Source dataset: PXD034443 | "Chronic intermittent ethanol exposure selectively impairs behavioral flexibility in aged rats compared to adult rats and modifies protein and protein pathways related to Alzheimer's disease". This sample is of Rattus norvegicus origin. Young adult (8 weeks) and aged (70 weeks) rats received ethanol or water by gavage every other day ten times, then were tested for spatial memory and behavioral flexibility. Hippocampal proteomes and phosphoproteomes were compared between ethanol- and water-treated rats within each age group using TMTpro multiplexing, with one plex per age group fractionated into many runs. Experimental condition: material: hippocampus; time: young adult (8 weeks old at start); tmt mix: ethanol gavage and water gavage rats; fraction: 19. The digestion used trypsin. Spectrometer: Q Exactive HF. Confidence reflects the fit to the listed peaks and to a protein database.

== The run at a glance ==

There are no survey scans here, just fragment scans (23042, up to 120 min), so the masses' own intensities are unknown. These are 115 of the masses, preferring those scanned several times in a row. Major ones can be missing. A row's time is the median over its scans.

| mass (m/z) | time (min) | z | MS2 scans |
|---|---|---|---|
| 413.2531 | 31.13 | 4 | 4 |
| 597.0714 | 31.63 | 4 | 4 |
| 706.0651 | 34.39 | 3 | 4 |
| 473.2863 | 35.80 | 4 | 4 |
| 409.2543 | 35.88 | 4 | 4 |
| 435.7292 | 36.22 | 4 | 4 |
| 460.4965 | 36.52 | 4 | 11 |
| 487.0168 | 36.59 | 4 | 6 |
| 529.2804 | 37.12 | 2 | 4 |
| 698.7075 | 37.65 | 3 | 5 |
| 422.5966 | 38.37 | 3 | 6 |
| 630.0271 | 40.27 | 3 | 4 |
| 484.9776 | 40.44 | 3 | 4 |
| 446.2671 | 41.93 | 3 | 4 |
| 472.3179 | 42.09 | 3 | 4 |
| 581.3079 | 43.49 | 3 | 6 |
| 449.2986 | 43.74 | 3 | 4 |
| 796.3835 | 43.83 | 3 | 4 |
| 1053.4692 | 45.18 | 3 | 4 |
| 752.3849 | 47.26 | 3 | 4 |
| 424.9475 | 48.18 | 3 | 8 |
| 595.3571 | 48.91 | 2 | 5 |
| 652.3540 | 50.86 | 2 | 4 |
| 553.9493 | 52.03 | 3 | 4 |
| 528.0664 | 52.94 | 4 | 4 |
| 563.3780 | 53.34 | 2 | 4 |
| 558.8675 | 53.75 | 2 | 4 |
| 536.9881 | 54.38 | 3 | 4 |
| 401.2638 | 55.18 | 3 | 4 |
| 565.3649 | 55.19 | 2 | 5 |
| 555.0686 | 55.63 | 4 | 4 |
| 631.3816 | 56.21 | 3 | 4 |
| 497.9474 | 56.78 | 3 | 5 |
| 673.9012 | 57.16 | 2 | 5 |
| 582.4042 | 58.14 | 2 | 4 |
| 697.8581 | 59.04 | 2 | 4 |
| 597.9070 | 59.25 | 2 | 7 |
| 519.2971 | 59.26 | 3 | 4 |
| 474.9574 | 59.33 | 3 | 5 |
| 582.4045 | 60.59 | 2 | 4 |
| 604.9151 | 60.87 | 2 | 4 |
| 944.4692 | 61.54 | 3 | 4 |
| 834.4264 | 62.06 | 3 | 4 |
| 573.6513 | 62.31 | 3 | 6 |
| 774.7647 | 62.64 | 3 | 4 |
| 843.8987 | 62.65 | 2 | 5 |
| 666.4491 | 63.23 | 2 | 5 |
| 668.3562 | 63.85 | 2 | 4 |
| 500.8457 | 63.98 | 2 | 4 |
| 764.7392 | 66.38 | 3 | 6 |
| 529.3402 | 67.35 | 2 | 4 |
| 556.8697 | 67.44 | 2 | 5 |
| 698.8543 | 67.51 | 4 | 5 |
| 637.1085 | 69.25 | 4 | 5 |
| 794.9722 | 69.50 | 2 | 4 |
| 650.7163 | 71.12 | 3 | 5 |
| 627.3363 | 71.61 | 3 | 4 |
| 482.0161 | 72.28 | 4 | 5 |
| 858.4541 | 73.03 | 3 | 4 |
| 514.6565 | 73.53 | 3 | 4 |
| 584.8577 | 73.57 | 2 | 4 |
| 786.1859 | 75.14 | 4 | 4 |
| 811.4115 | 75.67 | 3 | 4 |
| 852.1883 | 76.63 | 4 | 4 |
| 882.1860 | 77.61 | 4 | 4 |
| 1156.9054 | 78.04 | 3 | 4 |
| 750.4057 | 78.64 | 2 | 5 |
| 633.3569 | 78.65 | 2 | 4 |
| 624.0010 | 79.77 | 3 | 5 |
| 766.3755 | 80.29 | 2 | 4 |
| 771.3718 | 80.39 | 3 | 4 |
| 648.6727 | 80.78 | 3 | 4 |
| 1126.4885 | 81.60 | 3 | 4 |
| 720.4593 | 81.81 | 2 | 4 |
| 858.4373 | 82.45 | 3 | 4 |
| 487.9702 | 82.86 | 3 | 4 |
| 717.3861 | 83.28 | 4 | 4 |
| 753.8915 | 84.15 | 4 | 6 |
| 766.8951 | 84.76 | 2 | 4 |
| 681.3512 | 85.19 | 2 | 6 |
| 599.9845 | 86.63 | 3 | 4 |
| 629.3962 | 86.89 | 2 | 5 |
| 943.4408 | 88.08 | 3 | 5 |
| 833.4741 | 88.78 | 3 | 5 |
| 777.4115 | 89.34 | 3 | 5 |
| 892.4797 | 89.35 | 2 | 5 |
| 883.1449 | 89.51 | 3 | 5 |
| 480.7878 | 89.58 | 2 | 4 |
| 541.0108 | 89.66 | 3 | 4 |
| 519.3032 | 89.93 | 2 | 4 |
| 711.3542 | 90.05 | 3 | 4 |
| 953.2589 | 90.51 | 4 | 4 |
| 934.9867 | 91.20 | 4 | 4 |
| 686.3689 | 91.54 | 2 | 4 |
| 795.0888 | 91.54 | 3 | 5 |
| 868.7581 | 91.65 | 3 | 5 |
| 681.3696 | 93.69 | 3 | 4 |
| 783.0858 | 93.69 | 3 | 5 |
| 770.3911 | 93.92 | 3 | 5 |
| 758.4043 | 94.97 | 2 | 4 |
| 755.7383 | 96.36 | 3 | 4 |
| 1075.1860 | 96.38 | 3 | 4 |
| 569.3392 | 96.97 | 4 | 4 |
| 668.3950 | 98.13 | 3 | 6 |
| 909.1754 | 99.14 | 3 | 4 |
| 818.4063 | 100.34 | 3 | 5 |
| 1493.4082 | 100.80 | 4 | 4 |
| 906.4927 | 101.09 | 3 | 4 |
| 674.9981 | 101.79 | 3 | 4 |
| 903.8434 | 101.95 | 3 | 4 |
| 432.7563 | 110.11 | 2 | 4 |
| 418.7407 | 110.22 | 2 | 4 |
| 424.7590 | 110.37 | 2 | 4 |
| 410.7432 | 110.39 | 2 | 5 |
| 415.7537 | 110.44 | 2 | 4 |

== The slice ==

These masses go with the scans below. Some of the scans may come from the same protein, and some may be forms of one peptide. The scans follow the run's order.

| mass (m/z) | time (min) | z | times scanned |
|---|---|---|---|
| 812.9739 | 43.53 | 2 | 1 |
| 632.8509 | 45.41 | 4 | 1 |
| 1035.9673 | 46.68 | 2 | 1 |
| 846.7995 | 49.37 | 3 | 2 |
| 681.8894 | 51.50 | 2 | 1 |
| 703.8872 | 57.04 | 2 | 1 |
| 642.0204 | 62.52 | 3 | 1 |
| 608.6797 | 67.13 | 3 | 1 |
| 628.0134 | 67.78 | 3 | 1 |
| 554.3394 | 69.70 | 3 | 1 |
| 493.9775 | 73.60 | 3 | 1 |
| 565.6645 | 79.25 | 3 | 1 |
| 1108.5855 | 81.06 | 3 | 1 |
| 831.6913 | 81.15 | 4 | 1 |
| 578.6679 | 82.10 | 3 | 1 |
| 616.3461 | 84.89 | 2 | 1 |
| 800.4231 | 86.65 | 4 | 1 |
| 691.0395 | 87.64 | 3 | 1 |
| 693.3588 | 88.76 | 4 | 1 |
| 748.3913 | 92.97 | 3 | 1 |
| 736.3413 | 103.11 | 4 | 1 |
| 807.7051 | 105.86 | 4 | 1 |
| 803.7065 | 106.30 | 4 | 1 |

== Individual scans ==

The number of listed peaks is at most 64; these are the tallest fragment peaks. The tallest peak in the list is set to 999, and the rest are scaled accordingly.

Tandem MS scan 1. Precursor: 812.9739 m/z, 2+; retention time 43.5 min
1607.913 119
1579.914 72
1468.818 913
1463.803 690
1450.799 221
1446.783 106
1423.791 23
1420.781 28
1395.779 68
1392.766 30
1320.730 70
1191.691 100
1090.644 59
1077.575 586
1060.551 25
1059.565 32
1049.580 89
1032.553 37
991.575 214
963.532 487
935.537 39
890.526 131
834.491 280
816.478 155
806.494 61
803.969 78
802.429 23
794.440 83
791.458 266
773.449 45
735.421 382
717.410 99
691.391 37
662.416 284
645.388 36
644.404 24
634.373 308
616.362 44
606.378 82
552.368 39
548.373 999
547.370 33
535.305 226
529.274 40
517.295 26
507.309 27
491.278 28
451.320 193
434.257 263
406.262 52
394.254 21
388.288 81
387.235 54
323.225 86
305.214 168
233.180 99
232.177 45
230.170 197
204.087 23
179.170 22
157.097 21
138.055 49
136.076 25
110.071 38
Fragment annotation: 548.373: y2, 1077.575: b7, 963.532: b6, 735.421: b4, 634.373: b3, 662.416: y3, 834.491: b5, 791.458: y4, 434.257: b1, 535.305: b2, 991.575: y6, 451.320: y1, 305.214: whole tag, 816.478: b5-H2O, 890.526: y5, 1191.691: y8, 717.410: b4-H2O, 1049.580: a7, 606.378: a3, 803.969: precursor-H2O++, 806.494: a5, 1090.644: y7, 406.262: a1, 773.449: y4-H2O, 616.362: b3-H2O, 935.537: a6, 645.388: y3-NH3, 1059.565: b7-H2O, 507.309: a2, 517.295: b2-H2O, 1060.551: b7-NH3, 644.404: y3-H2O
Peptide: (+304.21)-ETVTVENPK(+304.21), secure
Source protein: Cap binding complex dependent translation initiation factor (Ctif, D3ZD47)

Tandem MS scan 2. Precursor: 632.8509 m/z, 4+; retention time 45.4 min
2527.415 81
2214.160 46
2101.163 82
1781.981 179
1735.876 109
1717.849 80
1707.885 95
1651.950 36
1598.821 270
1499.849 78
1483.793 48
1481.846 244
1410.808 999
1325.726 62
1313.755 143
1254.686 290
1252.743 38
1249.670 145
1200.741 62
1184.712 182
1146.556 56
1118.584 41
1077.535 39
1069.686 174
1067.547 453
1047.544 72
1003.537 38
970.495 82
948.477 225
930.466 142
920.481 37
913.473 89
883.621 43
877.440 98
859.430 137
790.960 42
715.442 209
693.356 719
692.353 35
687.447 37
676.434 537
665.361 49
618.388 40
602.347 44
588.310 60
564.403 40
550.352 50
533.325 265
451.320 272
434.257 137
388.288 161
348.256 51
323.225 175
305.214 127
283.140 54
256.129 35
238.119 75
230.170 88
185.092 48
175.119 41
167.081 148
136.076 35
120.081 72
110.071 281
Fragment annotation: 1410.808: y7, 693.356: b3, 451.320: y1, 533.325: b2, 1481.846: y8, 948.477: b6, 1184.712: y5, 1069.686: y4, 167.081: PS-H2O internal, 1313.755: y6, 930.466: b6-H2O, 859.430: b5-H2O, 434.257: b1, 305.214: whole tag, 877.440: b5, 238.119: PSA-H2O internal, 1047.544: b7, 665.361: a3, 185.092: PS internal, 883.621: y2, 790.960: y9++, 1118.584: b8, 920.481: a6, 1651.950: y10, 256.129: PSA internal
Peptide: (+304.21)-EVC(+57.02)PSAVAPEDGEK(+304.21)K(+304.21), secure
Source protein: Autophagy protein 5 (Atg5, Q3MQ06)

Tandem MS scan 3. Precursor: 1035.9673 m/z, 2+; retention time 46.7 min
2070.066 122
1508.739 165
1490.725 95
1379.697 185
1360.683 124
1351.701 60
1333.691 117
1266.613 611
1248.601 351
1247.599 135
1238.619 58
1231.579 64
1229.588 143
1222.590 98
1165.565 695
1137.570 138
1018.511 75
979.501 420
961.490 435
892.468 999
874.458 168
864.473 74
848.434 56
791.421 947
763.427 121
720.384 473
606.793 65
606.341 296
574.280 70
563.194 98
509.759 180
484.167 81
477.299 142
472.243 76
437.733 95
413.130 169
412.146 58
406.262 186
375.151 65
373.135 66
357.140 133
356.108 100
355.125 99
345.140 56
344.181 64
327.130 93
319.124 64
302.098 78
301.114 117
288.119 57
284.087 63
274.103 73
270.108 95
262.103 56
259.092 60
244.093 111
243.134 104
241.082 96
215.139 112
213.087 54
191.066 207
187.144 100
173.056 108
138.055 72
Fragment annotation: 892.468: b6, 791.421: b5, 1165.565: b9, 1266.613: b10, 720.384: b4, 961.490: b7-H2O, 979.501: b7, 1248.601: b10-H2O, 606.341: b3, 191.066: y2, 406.262: b1, 1379.697: b11, 874.458: b6-H2O, 1508.739: b12, 477.299: b2, 1137.570: a9, 763.427: a5, 301.114: y4-H2O, 215.139: TL internal, 244.093: y3-H2O, 173.056: y2-H2O, 243.134: LE internal, 187.144: TL-CO internal, 563.194: y6, 241.082: EE-H2O internal, 270.108: GET-H2O internal, 1490.725: b12-H2O, 302.098: EN(+0.98)G internal, 1018.511: b8-H2O, 864.473: a6, 274.103: SGE internal, 373.135: EN(+0.98)GA internal, 375.151: TSGE internal, 319.124: y4, 344.181: ETL internal, 284.087: EN(+0.98)G-H2O internal, 1351.701: a11, 259.092: EE internal, 1238.619: a10, 288.119: GET internal, 262.103: y3
Peptide: (+304.21)-TAENATSGETLEEN(+0.98)GAGD, secure
Source protein: Proliferation-associated protein 2G4 (Pa2g4, Q6AYD3)

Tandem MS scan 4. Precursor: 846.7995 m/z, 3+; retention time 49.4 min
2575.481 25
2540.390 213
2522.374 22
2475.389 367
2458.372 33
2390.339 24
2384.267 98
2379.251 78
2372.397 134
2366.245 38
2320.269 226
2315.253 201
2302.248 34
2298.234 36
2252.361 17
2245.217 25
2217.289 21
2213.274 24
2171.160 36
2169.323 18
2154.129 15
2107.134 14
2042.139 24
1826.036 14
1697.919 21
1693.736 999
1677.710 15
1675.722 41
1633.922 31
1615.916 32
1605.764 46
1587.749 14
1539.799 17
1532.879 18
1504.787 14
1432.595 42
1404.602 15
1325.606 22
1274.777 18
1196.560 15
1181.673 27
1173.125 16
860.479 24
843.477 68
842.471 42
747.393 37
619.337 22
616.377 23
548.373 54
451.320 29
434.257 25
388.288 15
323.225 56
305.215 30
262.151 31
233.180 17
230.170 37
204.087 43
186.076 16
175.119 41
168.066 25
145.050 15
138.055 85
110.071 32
Fragment annotation: 842.471: y8, 175.119: y1, 747.393: b4, 305.215: whole tag, 434.257: b1, 860.479: b5, 616.377: y6, 619.337: b3, 1274.777: y9, 2107.134: b13
Peptide: (+304.21)-EGQQLM(+15.99)QEK(+304.21)PELAASVR, probable
Source protein: Spectrin, beta, non-erythrocytic 4 (Sptbn4, A0A0G2K677)

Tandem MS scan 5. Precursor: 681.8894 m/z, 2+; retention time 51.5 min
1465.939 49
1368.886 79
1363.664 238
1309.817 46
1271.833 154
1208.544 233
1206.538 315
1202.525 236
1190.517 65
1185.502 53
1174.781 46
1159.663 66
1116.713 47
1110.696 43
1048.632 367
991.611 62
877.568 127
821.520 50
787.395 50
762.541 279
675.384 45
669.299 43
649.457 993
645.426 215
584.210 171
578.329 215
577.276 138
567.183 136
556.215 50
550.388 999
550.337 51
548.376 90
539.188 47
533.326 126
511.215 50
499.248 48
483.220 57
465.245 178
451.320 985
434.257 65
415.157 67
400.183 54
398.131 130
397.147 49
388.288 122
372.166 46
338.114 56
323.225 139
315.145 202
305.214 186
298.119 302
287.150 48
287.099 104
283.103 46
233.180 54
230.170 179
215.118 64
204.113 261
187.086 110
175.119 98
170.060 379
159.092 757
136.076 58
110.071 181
Fragment annotation: 550.388: y2, 649.457: y3, 451.320: y1, 159.092: W immonium, 1048.632: y7, 298.119: b2-NH3, 762.541: y4, 315.145: b2, 305.214: whole tag, 584.210: b5-NH3, 877.568: y5, 287.099: GND internal, 415.157: QGND internal, 1159.663: y8-NH3, 991.611: y6, 400.183: GNDI internal, 287.150: a2, 372.166: b3
Peptide: WQGNDIVVK(+304.21), secure
Source protein: Scaffold protein ILK (Ilk, Q99J82)

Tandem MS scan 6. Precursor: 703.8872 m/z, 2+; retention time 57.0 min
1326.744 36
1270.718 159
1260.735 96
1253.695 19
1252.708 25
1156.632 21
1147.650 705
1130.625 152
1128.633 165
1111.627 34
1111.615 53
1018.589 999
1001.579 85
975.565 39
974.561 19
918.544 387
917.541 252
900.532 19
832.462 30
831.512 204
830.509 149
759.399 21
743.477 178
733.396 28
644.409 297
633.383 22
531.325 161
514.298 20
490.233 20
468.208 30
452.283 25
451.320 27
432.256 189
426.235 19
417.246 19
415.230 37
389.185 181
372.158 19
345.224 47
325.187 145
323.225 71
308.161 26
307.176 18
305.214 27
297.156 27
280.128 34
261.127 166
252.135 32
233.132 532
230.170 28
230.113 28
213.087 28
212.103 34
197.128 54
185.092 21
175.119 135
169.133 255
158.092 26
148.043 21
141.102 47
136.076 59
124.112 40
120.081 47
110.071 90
Fragment annotation: 1018.589: y10, 233.132: a2, 644.409: y6, 917.541: y9, 432.256: y4, 389.185: b3, 743.477: y7, 261.127: b2, 1128.633: y11-H2O, 531.325: y5, 830.509: y8, 325.187: b3-CH4SO, 175.119: y1, 197.128: b2-CH4SO, 345.224: y3, 415.230: y4-NH3, 212.103: QT-H2O internal, 230.113: QT internal, 158.092: y1-NH3, 490.233: b4, 514.298: y5-NH3, 372.158: b3-NH3, 426.235: b4-CH4SO
Peptide: M(+15.99)LQTSSVLVSGLR, secure
Source protein: Ubiquitin-like modifier-activating enzyme 1 (Uba1, Q5U300)

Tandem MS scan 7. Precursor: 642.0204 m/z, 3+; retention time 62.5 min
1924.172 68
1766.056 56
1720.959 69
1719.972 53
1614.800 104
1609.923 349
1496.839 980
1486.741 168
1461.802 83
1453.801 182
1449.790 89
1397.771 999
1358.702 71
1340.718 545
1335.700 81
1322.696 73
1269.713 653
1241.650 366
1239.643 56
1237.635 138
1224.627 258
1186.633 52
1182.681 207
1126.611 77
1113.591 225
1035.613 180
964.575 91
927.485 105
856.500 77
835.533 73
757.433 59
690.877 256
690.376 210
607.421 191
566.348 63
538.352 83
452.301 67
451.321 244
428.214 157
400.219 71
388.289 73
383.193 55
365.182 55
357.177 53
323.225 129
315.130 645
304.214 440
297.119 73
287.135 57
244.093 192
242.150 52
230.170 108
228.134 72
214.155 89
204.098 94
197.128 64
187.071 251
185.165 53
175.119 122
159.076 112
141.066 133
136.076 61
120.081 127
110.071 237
Fragment annotation: 1397.771: y9, 1496.839: y10, 1269.713: y8, 315.130: b3, 304.214: y2++, 1609.923: y11, 690.877: y9-NH3++, 187.071: b2, 1182.681: y7, 244.093: DQ internal, 607.421: y2, 1035.613: y6, 428.214: b4, 120.081: F immonium, 175.119: y1, 159.076: a2, 964.575: y5, 214.155: QL-CO internal, 835.533: y4, 297.119: b3-H2O, 228.134: VQ internal, 400.219: a4, 1720.959: y12-NH3, 287.135: a3, 357.177: DQL internal, 1719.972: y12-H2O, 242.150: QL internal
Peptide: ADQLVQSFAELDK(+304.21)R, secure
Source protein: Spectrin, beta, non-erythrocytic 4 (Sptbn4, A0A0G2K677)

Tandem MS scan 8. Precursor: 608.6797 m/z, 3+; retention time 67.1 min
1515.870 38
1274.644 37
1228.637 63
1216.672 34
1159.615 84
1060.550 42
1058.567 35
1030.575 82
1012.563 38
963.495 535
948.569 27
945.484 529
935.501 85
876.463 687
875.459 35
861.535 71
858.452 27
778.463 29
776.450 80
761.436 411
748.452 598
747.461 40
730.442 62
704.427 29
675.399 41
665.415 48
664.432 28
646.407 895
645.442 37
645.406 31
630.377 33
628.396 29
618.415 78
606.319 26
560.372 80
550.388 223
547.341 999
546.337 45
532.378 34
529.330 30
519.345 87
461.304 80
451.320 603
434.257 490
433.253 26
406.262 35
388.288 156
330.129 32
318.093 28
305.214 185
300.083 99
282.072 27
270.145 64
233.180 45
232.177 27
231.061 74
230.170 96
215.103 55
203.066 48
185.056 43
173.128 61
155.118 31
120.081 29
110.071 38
Fragment annotation: 547.341: b2, 646.407: b3, 876.463: b5, 451.320: y1, 748.452: y4, 963.495: b6, 945.484: b6-H2O, 434.257: b1, 761.436: b4, 550.388: y2, 305.214: whole tag, 300.083: DDS-H2O internal, 519.345: a2, 935.501: a6, 1159.615: b8-H2O, 618.415: a3, 231.061: DD internal, 861.535: y5, 730.442: y4-H2O, 215.103: VD internal, 203.066: DS internal, 185.056: DS-H2O internal, 1274.644: b9, 1058.567: b7-H2O, 406.262: a1, 532.378: y2-H2O, 630.377: y3-NH3, 330.129: VDD internal, 529.330: b2-H2O, 628.396: b3-H2O, 318.093: DDS internal, 858.452: b5-H2O, 948.569: y6
Peptide: (+304.21)-ELVDDSITN(-17.03)VK(+304.21), favoured
Source protein: Protein-L-isoaspartate(D-aspartate) O-methyltransferase (Pcmt1, P22062), if the peptide is right

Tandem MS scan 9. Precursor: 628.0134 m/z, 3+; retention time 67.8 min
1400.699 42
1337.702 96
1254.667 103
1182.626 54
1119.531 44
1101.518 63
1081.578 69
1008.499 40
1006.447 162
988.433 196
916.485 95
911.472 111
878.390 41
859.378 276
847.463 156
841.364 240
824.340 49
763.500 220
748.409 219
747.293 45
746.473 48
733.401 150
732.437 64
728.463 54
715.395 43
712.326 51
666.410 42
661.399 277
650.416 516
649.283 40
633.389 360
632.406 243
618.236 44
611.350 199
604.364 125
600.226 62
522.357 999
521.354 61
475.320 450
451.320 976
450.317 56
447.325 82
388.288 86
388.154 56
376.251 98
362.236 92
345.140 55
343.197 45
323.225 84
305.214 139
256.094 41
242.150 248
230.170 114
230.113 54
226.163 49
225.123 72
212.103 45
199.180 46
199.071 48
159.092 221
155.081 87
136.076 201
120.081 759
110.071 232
Fragment annotation: 522.357: y2, 451.320: y1, 120.081: F immonium, 650.416: y3, 633.389: y3-NH3, 859.378: b8, 242.150: b2, 632.406: y3-H2O, 841.364: b8-H2O, 763.500: y4, 988.433: b9-H2O, 1006.447: b9, 305.214: whole tag, 225.123: b2-NH3, 1101.518: b10-H2O, 345.140: TQD internal, 230.113: QT internal, 712.326: b7-H2O, 226.163: y1++, 746.473: y4-NH3, 212.103: QT-H2O internal, 343.197: b3, 1119.531: b10
Peptide: LQTQDGSEFLLQAK(+304.21), secure
Source protein: Spectrin, beta, non-erythrocytic 4 (Sptbn4, A0A0G2K677)

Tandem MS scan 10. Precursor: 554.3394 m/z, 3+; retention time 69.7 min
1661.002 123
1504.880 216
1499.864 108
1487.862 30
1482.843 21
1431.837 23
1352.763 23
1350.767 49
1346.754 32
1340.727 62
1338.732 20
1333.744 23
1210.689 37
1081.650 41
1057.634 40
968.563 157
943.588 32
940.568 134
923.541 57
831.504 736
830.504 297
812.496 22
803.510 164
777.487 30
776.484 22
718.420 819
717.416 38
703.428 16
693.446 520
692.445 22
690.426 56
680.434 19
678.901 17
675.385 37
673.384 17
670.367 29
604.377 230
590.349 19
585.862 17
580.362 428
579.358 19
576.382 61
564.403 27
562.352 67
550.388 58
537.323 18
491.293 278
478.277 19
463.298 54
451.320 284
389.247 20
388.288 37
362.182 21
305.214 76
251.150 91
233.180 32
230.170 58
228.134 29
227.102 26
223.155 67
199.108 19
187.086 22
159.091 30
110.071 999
Fragment annotation: 110.071: H immonium, 718.420: b3, 831.504: b4, 693.446: y3, 580.362: y2, 830.504: y4, 451.320: y1, 491.293: b1, 604.377: b2, 803.510: a4, 968.563: b5, 940.568: a5, 1661.002: precursor, 251.150: LH internal, 305.214: whole tag, 223.155: LH-CO internal, 562.352: y2-H2O, 576.382: a2, 690.426: a3, 463.298: a1, 1081.650: b6, 1057.634: y6, 1210.689: b7, 943.588: y5, 159.091: W immonium, 228.134: IN internal, 812.496: y4-H2O, 478.277: INLH internal, 585.862: y7++
Peptide: (+304.21)-WINLHLEK(+304.21), secure
Source protein: Calmin (Clmn, A0A8I5ZQ75)

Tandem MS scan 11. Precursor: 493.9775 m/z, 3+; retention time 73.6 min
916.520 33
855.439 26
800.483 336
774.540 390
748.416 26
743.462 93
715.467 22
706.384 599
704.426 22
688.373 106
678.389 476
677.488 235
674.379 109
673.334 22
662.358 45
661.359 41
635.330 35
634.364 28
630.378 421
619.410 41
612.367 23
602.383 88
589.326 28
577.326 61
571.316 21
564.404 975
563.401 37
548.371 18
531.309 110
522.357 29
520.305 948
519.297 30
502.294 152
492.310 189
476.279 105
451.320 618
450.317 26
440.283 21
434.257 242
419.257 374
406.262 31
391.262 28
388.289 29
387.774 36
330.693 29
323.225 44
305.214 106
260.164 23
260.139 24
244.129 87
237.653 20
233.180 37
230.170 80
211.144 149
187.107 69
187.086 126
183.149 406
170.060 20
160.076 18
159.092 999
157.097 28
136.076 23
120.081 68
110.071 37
Fragment annotation: 159.092: W immonium, 564.404: y2, 520.305: b2, 451.320: y1, 706.384: b3, 678.389: a3, 183.149: PI-CO internal, 774.540: y4, 419.257: b1, 677.488: y3, 492.310: a2, 502.294: b2-H2O, 211.144: PI internal, 305.214: whole tag, 688.373: b3-H2O, 387.774: y4++, 916.520: b5, 391.262: a1
Peptide: (+304.21)-NTWPILK(+304.21), secure
Source protein: Phosphatidylinositol 4,5-bisphosphate 5-phosphatase A (Inpp5j, Q9JMC1)

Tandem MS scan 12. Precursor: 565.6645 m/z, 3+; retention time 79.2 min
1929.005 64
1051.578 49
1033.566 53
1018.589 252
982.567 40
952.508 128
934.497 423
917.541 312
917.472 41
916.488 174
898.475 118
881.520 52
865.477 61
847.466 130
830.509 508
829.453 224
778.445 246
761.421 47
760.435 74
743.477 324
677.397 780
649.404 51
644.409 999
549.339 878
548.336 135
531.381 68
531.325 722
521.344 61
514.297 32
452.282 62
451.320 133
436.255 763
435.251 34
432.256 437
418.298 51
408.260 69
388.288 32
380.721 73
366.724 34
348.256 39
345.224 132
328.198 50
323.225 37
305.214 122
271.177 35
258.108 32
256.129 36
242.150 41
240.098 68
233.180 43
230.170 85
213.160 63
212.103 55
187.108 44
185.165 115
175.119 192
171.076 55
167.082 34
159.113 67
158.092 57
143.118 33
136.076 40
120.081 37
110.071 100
Against scan 6, the neutral mass is about 288.21 Da heavier. The peaks in common include that scan's y3, y4, y5, y6, y7, y8, y9 and y10. Moved by the same mass: scan 6's b2 to 549.339, b3 to 677.397, b4 to 778.445.
Fragment annotation: 644.409: y6, 549.339: b2, 677.397: b3, 436.255: b1, 531.325: y5, 830.509: y8, 432.256: y4, 934.497: b6-H2O, 743.477: y7, 917.541: y9, 1018.589: y10, 778.445: b4, 175.119: y1, 345.224: y3, 847.466: b5-H2O, 952.508: b6, 305.214: whole tag, 185.165: VL-CO internal, 760.435: b4-H2O, 408.260: a1, 159.113: SV-CO internal, 213.160: VL internal, 865.477: b5, 521.344: a2, 158.092: y1-NH3, 1033.566: b7-H2O, 649.404: a3, 328.198: y3-NH3, 1051.578: b7, 761.421: b4-NH3, 187.108: SV internal, 242.150: LQ internal, 271.177: y2-NH3, 514.297: y5-NH3
Peptide: (+304.21)-MLQTSSVLVSGLR, secure
Source protein: Ubiquitin-like modifier-activating enzyme 1 (Uba1, Q5U300)

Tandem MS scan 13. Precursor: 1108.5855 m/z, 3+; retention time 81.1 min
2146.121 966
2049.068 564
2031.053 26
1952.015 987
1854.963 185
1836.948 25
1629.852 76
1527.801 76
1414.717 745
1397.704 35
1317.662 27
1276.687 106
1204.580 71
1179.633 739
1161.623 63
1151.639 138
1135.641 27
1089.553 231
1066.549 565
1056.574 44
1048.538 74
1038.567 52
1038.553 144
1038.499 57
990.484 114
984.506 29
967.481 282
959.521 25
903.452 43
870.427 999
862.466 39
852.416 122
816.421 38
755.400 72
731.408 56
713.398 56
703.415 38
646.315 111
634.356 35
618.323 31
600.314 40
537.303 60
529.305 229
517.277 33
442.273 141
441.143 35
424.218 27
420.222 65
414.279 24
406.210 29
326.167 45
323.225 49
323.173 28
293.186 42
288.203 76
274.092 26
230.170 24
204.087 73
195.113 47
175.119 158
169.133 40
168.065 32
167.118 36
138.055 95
Fragment annotation: 870.427: b5, 1414.717: y14, 1179.633: b8, 1066.549: b7, 967.481: b6, 1089.553: y11, 529.305: b2, 175.119: y1, 1038.553: a7, 442.273: b1, 1151.639: a8, 852.416: b5-H2O, 990.484: y10, 646.315: y6, 1276.687: b9, 1527.801: y15, 1048.538: b7-H2O, 755.400: b4, 1204.580: y12, 420.222: y4, 1161.623: b8-H2O, 537.303: PPQTL internal, 195.113: PP internal, 903.452: y9, 816.421: y8, 167.118: PP-CO internal, 634.356: PPPQTL internal, 517.277: PPPPQ internal, 618.323: PPPPQT internal, 323.173: PPQ internal, 1317.662: y13, 424.218: PPQT internal, 2031.053: y20-NH3, 1836.948: y18-NH3, 414.279: a1
Peptide: (+304.21)-HSPEDPVLPPPPQTLPLDVSSGLPESGTR, secure
Source protein: Phosphatidylinositol 4,5-bisphosphate 5-phosphatase A (Inpp5j, Q9JMC1)

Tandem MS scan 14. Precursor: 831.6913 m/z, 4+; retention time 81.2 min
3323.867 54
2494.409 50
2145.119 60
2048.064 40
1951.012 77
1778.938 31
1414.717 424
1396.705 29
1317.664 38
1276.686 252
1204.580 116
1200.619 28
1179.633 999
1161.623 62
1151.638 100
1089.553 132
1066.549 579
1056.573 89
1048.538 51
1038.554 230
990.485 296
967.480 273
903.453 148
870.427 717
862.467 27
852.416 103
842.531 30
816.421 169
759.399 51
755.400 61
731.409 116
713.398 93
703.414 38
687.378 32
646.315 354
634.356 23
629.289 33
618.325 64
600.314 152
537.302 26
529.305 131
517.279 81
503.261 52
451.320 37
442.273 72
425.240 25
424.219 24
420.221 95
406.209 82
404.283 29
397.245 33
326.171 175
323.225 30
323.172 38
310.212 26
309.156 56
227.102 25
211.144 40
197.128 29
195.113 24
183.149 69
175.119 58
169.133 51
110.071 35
The same neutral mass as scan 13, in a different charge state and at about the same time. The peaks in common include scan 13's y6, y8, y9, y10, y11, y12, y13 and y14.
Fragment annotation: 1179.633: b8, 870.427: b5, 1066.549: b7, 1414.717: y14, 646.315: y6, 990.485: y10, 967.480: b6, 1276.686: b9, 1038.554: a7, 326.171: PLD internal, 816.421: y8, 903.453: y9, 1089.553: y11, 529.305: b2, 1204.580: y12, 852.416: b5-H2O, 1151.638: a8, 420.221: y4, 517.279: PPPPQ internal, 1951.012: y19, 442.273: b1, 183.149: LP-CO internal, 618.325: PPPPQT internal, 1161.623: b8-H2O, 755.400: b4, 2145.119: y21, 175.119: y1, 1048.538: b7-H2O, 169.133: PV-CO internal, 759.399: y7, 2048.064: y20, 211.144: LP internal, 323.172: PPQ internal, 1317.664: y13, 110.071: H immonium, 629.289: y6-NH3, 687.378: b10++, 1778.938: b14-H2O, 1396.705: y14-H2O, 197.128: PV internal, 537.302: PPQTL internal, 310.212: PVL internal, 425.240: DPVL internal, 227.102: PE internal, 195.113: PP internal, 424.219: PPQT internal, 634.356: PPPQTL internal
Peptide: (+304.21)-HSPEDPVLPPPPQTLPLDVSSGLPESGTR, secure
Source protein: Phosphatidylinositol 4,5-bisphosphate 5-phosphatase A (Inpp5j, Q9JMC1)

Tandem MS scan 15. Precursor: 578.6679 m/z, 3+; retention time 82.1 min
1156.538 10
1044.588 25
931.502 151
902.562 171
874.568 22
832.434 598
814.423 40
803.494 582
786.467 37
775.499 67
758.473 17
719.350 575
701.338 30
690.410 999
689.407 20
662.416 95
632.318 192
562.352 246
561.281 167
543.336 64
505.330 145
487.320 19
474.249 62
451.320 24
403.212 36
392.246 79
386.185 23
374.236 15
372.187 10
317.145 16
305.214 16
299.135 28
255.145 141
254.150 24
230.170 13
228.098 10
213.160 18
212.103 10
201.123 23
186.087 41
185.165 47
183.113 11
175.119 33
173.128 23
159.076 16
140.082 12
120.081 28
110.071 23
Fragment annotation: 690.410: b4, 832.434: y8, 803.494: b5, 719.350: y7, 562.352: b3, 632.318: y6, 902.562: b6, 561.281: y5, 931.502: y9, 505.330: b2, 255.145: y2-NH3, 662.416: a4, 392.246: b1, 775.499: a5, 474.249: y4, 185.165: LV-CO internal, 186.087: GQ internal, 814.423: y8-H2O, 786.467: b5-NH3, 403.212: y3, 175.119: y1, 701.338: y7-H2O, 1044.588: y10, 386.185: y3-NH3, 201.123: IS internal, 173.128: IS-CO internal, 874.568: a6, 487.320: b2-H2O, 213.160: LV internal, 159.076: SA internal, 305.214: whole tag, 317.145: SASA internal, 183.113: IS-H2O internal
Peptide: (+304.21)-SLGQLVISASAMPR, secure
Source protein: Phosphatidylinositol 4,5-bisphosphate 5-phosphatase A (Inpp5j, Q9JMC1)

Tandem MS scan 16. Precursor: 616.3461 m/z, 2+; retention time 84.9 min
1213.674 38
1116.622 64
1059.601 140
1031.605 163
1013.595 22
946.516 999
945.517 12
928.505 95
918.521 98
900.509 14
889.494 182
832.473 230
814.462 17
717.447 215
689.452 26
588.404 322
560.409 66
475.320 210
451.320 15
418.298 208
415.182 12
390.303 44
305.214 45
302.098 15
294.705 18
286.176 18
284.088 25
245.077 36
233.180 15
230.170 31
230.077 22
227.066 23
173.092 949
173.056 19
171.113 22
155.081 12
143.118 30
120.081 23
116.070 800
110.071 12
Fragment annotation: 946.516: b7, 173.092: y2, 116.070: y1, 588.404: b3, 832.473: b5, 717.447: b4, 475.320: b2, 418.298: b1, 889.494: b6, 1031.605: a8, 1059.601: b8, 918.521: a7, 928.505: b7-H2O, 560.409: a3, 1116.622: b9, 305.214: whole tag, 390.303: a1, 245.077: ED internal, 143.118: GL-CO internal, 689.452: a4, 284.088: EDG-H2O internal, 227.066: ED-H2O internal, 230.077: DGG internal, 171.113: GL internal, 173.056: DG internal, 286.176: y3, 814.462: b5-H2O, 302.098: EDG internal, 415.182: GLED internal, 155.081: y2-H2O
Peptide: (+304.21)-LGLEDGGLGP, secure
Source protein: Phosphatidylinositol 4,5-bisphosphate 5-phosphatase A (Inpp5j, Q9JMC1)

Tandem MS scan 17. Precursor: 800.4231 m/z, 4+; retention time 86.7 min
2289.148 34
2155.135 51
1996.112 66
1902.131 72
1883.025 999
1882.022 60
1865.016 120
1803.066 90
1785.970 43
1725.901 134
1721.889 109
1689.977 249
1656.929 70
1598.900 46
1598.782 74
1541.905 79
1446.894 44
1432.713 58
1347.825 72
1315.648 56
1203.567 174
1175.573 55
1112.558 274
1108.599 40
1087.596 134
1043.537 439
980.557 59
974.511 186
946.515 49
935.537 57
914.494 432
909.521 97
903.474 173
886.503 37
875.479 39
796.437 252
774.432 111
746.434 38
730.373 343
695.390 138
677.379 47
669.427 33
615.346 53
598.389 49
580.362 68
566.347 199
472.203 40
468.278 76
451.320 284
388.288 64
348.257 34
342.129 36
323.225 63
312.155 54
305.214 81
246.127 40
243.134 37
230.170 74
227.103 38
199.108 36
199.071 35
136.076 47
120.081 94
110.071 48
Fragment annotation: 1883.025: y11, 1043.537: b6, 914.494: b5, 730.373: b3, 451.320: y1, 796.437: y4, 566.347: y2, 974.511: PEDK(+304.21)EA internal, 1203.567: b7, 903.474: PEDK(+304.21)E internal, 695.390: y3, 1865.016: y11-H2O, 774.432: PEDK(+304.21) internal, 909.521: y5, 120.081: F immonium, 305.214: whole tag, 1541.905: y8, 468.278: b1, 1656.929: y9, 1996.112: y12, 980.557: y6, 1175.573: a7, 615.346: b2, 677.379: y3-H2O, 136.076: Y immonium, 1785.970: y10, 227.103: PE internal, 886.503: a5, 243.134: LE internal, 199.108: PE-CO internal, 342.129: PED internal
Peptide: (+304.21)-YFDALEC(+57.02)LPEDK(+304.21)EALTEDK(+304.21), secure
Source protein: Ubiquitin-like modifier-activating enzyme 1 (Uba1, Q5U300)

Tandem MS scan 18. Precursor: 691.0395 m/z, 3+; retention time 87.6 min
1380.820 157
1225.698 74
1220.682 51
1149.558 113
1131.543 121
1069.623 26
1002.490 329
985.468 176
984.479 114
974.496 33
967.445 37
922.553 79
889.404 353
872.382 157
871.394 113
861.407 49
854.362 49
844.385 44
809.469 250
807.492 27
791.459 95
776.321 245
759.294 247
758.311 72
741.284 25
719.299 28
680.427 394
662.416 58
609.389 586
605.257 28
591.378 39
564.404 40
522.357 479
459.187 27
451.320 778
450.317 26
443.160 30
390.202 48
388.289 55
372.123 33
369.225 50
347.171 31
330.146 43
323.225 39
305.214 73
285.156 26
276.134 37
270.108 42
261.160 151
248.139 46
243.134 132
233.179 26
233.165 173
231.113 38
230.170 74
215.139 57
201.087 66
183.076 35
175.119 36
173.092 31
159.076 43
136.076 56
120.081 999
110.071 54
Fragment annotation: 120.081: F immonium, 451.320: y1, 609.389: y3, 522.357: y2, 680.427: y4, 889.404: b8, 1002.490: b9, 809.469: y5, 759.294: b7-NH3, 776.321: b7, 985.468: b9-NH3, 233.165: LF-CO internal, 872.382: b8-NH3, 261.160: LF internal, 243.134: LE internal, 1131.543: b10-H2O, 984.479: b9-H2O, 871.394: b8-H2O, 1149.558: b10, 791.459: y5-H2O, 922.553: y6, 305.214: whole tag, 758.311: b7-H2O, 201.087: AE internal, 662.416: y4-H2O, 215.139: LE-CO internal, 861.407: a8, 390.202: FLE internal, 248.139: a2, 330.146: b3-NH3, 159.076: AS internal, 591.378: y3-H2O, 276.134: b2, 183.076: AE-H2O internal, 974.496: a9, 347.171: b3, 173.092: AE-CO internal, 605.257: b5, 719.299: b6, 459.187: b4-NH3, 285.156: NGL internal, 1069.623: y7
Peptide: QFAEENGLLFLEASAK(+304.21), secure
Source protein: Ras-related protein Rab-14 (Rab14, P61107)

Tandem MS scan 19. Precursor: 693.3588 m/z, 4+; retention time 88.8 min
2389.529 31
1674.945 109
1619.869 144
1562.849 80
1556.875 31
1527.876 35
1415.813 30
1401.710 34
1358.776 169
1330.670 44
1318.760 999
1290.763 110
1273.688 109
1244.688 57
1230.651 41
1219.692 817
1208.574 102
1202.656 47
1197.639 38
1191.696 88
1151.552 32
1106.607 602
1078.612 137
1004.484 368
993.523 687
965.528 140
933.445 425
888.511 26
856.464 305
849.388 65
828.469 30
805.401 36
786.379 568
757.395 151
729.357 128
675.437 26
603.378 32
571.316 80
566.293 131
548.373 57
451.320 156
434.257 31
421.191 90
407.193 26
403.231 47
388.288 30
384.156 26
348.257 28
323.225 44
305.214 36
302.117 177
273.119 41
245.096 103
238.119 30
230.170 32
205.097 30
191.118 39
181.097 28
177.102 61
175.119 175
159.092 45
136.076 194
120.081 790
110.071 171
Fragment annotation: 1318.760: b8, 1219.692: b7, 120.081: F immonium, 993.523: b5, 1106.607: b6, 786.379: y6, 933.445: y7, 1004.484: y8, 856.464: b4, 136.076: Y immonium, 302.117: PM(+15.99)G internal, 175.119: y1, 110.071: H immonium, 757.395: b3, 1619.869: b11, 965.528: a5, 1078.612: a6, 566.293: y4, 729.357: y5, 1290.763: a8, 245.096: PM(+15.99) internal, 1208.574: y10, 1191.696: a7, 1562.849: b10, 571.316: b2, 177.102: GF-CO internal, 403.231: y3, 159.092: W immonium, 273.119: y2-NH3, 305.214: whole tag, 1151.552: y9, 434.257: b1, 205.097: GF internal, 828.469: a4, 1415.813: b9, 384.156: GYY internal
Peptide: (+304.21)-EHWVHILVPM(+15.99)GFAFGYYLDR, secure
Source protein: NADH dehydrogenase [ubiquinone] 1 beta subcomplex subunit 1 (Ndufb1, P0DN35)

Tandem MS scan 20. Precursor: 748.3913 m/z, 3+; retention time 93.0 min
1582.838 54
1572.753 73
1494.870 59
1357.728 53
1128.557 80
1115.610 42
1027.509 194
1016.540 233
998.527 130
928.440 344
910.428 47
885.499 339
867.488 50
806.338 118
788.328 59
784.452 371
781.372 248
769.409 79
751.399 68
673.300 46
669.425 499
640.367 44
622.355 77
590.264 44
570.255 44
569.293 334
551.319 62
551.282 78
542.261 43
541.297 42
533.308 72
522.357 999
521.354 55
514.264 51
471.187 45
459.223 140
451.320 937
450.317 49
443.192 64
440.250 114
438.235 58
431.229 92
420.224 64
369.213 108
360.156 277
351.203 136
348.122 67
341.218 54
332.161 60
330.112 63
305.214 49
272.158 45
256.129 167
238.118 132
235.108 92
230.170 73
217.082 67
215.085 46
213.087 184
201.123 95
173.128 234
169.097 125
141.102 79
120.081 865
Fragment annotation: 522.357: y2, 451.320: y1, 120.081: F immonium, 669.425: y3, 784.452: y4, 885.499: y5, 569.293: PASLAE internal, 360.156: PDF internal, 173.128: a2, 1016.540: y6, 213.087: PD internal, 256.129: PAS internal, 459.223: PDFV internal, 351.203: b4-H2O, 238.118: PAS-H2O internal, 998.527: y6-H2O, 169.097: PA internal, 440.250: PASLA internal, 369.213: b4, 201.123: b2, 1128.557: b11, 769.409: b8, 141.102: PA-CO internal, 622.355: b7-H2O, 751.399: b8-H2O, 348.122: MTD internal, 217.082: TD internal, 330.112: MTD-H2O internal, 551.319: b6-H2O, 332.161: VMT internal, 438.235: b5-H2O, 341.218: a4, 867.488: y5-H2O, 305.214: whole tag, 272.158: ASL internal, 590.264: PDFVM internal, 640.367: b7, 1115.610: y7
Peptide: SLPASLAEPDFVMTDFAK(+304.21), secure
Source protein: Ubiquitin-like modifier-activating enzyme 1 (Uba1, Q5U300)

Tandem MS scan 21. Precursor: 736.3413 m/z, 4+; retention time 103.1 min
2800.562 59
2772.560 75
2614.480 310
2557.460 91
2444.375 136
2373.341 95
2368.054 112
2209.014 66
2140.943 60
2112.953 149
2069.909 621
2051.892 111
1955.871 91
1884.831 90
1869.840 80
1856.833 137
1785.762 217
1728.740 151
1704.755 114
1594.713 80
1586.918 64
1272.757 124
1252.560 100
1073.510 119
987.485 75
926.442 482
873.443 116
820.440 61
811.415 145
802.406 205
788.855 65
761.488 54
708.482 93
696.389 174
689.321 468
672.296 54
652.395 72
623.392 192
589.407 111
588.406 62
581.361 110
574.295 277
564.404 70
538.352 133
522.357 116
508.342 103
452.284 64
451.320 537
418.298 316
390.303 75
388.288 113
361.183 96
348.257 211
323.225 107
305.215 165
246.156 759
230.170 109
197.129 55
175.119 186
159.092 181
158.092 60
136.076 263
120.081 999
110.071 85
Fragment annotation: 120.081: F immonium, 246.156: y2, 2069.909: b15, 926.442: b5, 689.321: y6, 418.298: b1, 574.295: y5, 136.076: Y immonium, 1785.762: b12, 802.406: y7, 175.119: y1, 696.389: b3, 305.215: whole tag, 1728.740: b11, 2112.953: a16, 811.415: b4, 1856.833: a13, 1073.510: b6, 873.443: y8, 1704.755: y16-H2O, 2051.892: b15-H2O, 581.361: b2, 361.183: y3, 1955.871: b14, 1884.831: b13, 1869.840: y17, 1594.713: y15, 390.303: a1, 987.485: y9, 788.855: y15-H2O++, 2140.943: b16, 158.092: y1-NH3, 672.296: y6-NH3
Peptide: (+304.21)-IYDDDFFQNLDGVANALDNVDAR, carrying a calcium ion in place of two protons (+37.947 Da) at an undetermined site, probable
Source protein: Ubiquitin-like modifier-activating enzyme 1 (Uba1, Q5U300)

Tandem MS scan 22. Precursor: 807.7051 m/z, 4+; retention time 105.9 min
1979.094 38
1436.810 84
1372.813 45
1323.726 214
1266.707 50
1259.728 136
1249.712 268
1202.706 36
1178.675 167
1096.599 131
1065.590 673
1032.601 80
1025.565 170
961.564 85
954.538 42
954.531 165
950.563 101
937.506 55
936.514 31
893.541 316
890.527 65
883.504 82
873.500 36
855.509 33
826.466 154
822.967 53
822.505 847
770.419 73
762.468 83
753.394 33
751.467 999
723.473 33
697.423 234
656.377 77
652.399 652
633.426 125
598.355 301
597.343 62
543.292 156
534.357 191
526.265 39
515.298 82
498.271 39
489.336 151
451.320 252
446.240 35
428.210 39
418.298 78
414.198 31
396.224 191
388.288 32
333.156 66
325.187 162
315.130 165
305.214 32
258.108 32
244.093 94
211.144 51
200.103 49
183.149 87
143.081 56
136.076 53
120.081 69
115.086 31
Fragment annotation: 751.467: b4, 822.505: b5, 1065.590: b8, 652.399: b3, 893.541: b6, 598.355: y2, 1249.712: b10, 451.320: y1, 697.423: y3, 1323.726: y10, 396.224: APIN internal, 534.357: y2-CH4SO, 1025.565: y6, 1178.675: b9, 315.130: AAGD internal, 954.531: y5, 325.187: PIN internal, 543.292: PINAF internal, 826.466: y4, 489.336: b2, 1259.728: y10-CH4SO, 1096.599: y7, 633.426: y3-CH4SO, 950.563: b7, 244.093: AGD internal, 183.149: PI-CO internal, 961.564: y6-CH4SO, 1436.810: y11, 762.468: y4-CH4SO, 1032.601: y7-CH4SO, 418.298: b1, 656.377: PINAFI internal, 120.081: F immonium, 333.156: NAF internal, 890.527: y5-CH4SO, 143.081: AA internal, 937.506: y5-NH3, 136.076: Y immonium, 211.144: PI internal, 1266.707: y9, 200.103: AQ internal, 1372.813: y11-CH4SO, 1979.094: y16, 1202.706: y9-CH4SO, 446.240: INAF internal, 723.473: a4, 305.214: whole tag, 258.108: QE internal, 936.514: y5-H2O, 115.086: AA-CO internal
Peptide: (+304.21)-LAYVAAGDLAPINAFIGGLAAQEVM(+15.99)K(+304.21), secure
Source protein: Ubiquitin-like modifier-activating enzyme 1 (Uba1, Q5U300)

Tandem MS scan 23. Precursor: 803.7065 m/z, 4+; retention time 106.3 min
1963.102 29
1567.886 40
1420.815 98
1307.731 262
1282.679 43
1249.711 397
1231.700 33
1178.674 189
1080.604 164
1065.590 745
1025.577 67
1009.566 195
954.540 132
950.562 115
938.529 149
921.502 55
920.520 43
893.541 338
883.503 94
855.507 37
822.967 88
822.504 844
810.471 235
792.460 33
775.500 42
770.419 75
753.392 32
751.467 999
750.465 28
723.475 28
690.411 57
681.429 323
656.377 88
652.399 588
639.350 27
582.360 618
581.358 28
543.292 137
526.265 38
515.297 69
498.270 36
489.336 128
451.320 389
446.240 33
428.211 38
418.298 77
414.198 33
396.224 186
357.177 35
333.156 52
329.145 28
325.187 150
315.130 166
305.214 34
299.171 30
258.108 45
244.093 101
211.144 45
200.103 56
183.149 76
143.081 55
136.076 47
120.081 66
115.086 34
Relative to scan 22, the neutral mass is about 15.99 Da lighter. The peaks in common include scan 22's b4, b5, b6, b7, b8, b9, b10 and y1. Moved by the same mass: that scan's y2 to 582.360, y3 to 681.429, y4 to 810.471, y5 to 938.529, y6 to 1009.566.
Fragment annotation: 751.467: b4, 822.504: b5, 1065.590: b8, 582.360: y2, 652.399: b3, 1249.711: b10, 451.320: y1, 893.541: b6, 681.429: y3, 1307.731: y10, 810.471: y4, 1009.566: y6, 1178.674: b9, 396.224: APIN internal, 315.130: AAGD internal, 1080.604: y7, 325.187: PIN internal, 938.529: y5, 543.292: PINAF internal, 489.336: b2, 950.562: b7, 244.093: AGD internal, 1420.815: y11, 656.377: PINAFI internal, 418.298: b1, 183.149: PI-CO internal, 120.081: F immonium, 200.103: AQ internal, 921.502: y5-NH3, 143.081: AA internal, 333.156: NAF internal, 136.076: Y immonium, 258.108: QE internal, 211.144: PI internal, 920.520: y5-H2O, 1567.886: y12, 428.211: AQEV internal, 357.177: QEV internal, 305.214: whole tag, 115.086: AA-CO internal, 792.460: y4-H2O, 1231.700: b10-H2O, 446.240: INAF internal, 299.171: INA internal, 1963.102: y16, 329.145: AQE internal, 723.475: a4
Peptide: (+304.21)-LAYVAAGDLAPINAFIGGLAAQEVMK(+304.21), secure
Source protein: Ubiquitin-like modifier-activating enzyme 1 (Uba1, Q5U300)

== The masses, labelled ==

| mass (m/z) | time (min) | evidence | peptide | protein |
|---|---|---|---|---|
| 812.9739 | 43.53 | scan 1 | (+304.21)-ETVTVENPK(+304.21) | Ctif |
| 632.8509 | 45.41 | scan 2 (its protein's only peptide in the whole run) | (+304.21)-EVC(+57.02)PSAVAPEDGEK(+304.21)K(+304.21) | Atg5 (rests on one peptide) |
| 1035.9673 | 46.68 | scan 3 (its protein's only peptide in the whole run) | (+304.21)-TAENATSGETLEEN(+0.98)GAGD | Pa2g4 (rests on one peptide) |
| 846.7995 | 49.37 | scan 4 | (+304.21)-EGQQLM(+15.99)QEK(+304.21)PELAASVR | Sptbn4 |
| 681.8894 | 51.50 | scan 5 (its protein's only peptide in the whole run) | WQGNDIVVK(+304.21) | Ilk (rests on one peptide) |
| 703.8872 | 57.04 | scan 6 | M(+15.99)LQTSSVLVSGLR | Uba1 |
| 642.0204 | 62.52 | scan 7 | ADQLVQSFAELDK(+304.21)R | Sptbn4 |
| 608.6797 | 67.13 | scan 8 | (+304.21)-ELVDDSITN(-17.03)VK(+304.21) (uncertain) | Pcmt1, if the peptide is right |
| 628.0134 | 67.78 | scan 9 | LQTQDGSEFLLQAK(+304.21) | Sptbn4 |
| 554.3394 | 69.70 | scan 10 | (+304.21)-WINLHLEK(+304.21) | Clmn |
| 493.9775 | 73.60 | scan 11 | (+304.21)-NTWPILK(+304.21) | Inpp5j |
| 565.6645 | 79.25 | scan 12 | (+304.21)-MLQTSSVLVSGLR | Uba1 |
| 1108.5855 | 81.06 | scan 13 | (+304.21)-HSPEDPVLPPPPQTLPLDVSSGLPESGTR | Inpp5j |
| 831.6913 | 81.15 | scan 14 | (+304.21)-HSPEDPVLPPPPQTLPLDVSSGLPESGTR | Inpp5j |
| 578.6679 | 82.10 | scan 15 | (+304.21)-SLGQLVISASAMPR | Inpp5j |
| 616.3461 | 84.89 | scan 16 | (+304.21)-LGLEDGGLGP | Inpp5j |
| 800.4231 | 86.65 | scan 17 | (+304.21)-YFDALEC(+57.02)LPEDK(+304.21)EALTEDK(+304.21) | Uba1 |
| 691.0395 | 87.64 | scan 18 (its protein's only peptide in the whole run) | QFAEENGLLFLEASAK(+304.21) | Rab14 (rests on one peptide) |
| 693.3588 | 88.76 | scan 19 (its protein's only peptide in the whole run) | (+304.21)-EHWVHILVPM(+15.99)GFAFGYYLDR | Ndufb1 (rests on one peptide) |
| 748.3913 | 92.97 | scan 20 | SLPASLAEPDFVMTDFAK(+304.21) | Uba1 |
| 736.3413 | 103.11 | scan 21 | (+304.21)-IYDDDFFQNLDGVANALDNVDAR plus a calcium ion in place of two protons (+37.947 Da), site not determined | Uba1 |
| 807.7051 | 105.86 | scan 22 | (+304.21)-LAYVAAGDLAPINAFIGGLAAQEVM(+15.99)K(+304.21) | Uba1 |
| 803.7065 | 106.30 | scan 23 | (+304.21)-LAYVAAGDLAPINAFIGGLAAQEVMK(+304.21) | Uba1 |

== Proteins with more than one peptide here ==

- Scans 4, 7 and 9: 3 peptides of Spectrin, beta, non-erythrocytic 4 (Sptbn4, A0A0G2K677). These scans cover residues 1410-1426, 1456-1469 and 2542-2555 of its 2609 residues.
- Scans 6, 12, 17, 20, 21, 22 and 23: 5 peptides of Ubiquitin-like modifier-activating enzyme 1 (Uba1, Q5U300). These scans cover residues 69-81, 305-322, 386-411, 425-443 and 559-581 of its 1058 residues.
- Scans 11, 13, 14, 15 and 16: 4 peptides of Phosphatidylinositol 4,5-bisphosphate 5-phosphatase A (Inpp5j, Q9JMC1). These scans cover residues 137-150, 291-319, 634-640 and 992-1001 of its 1001 residues.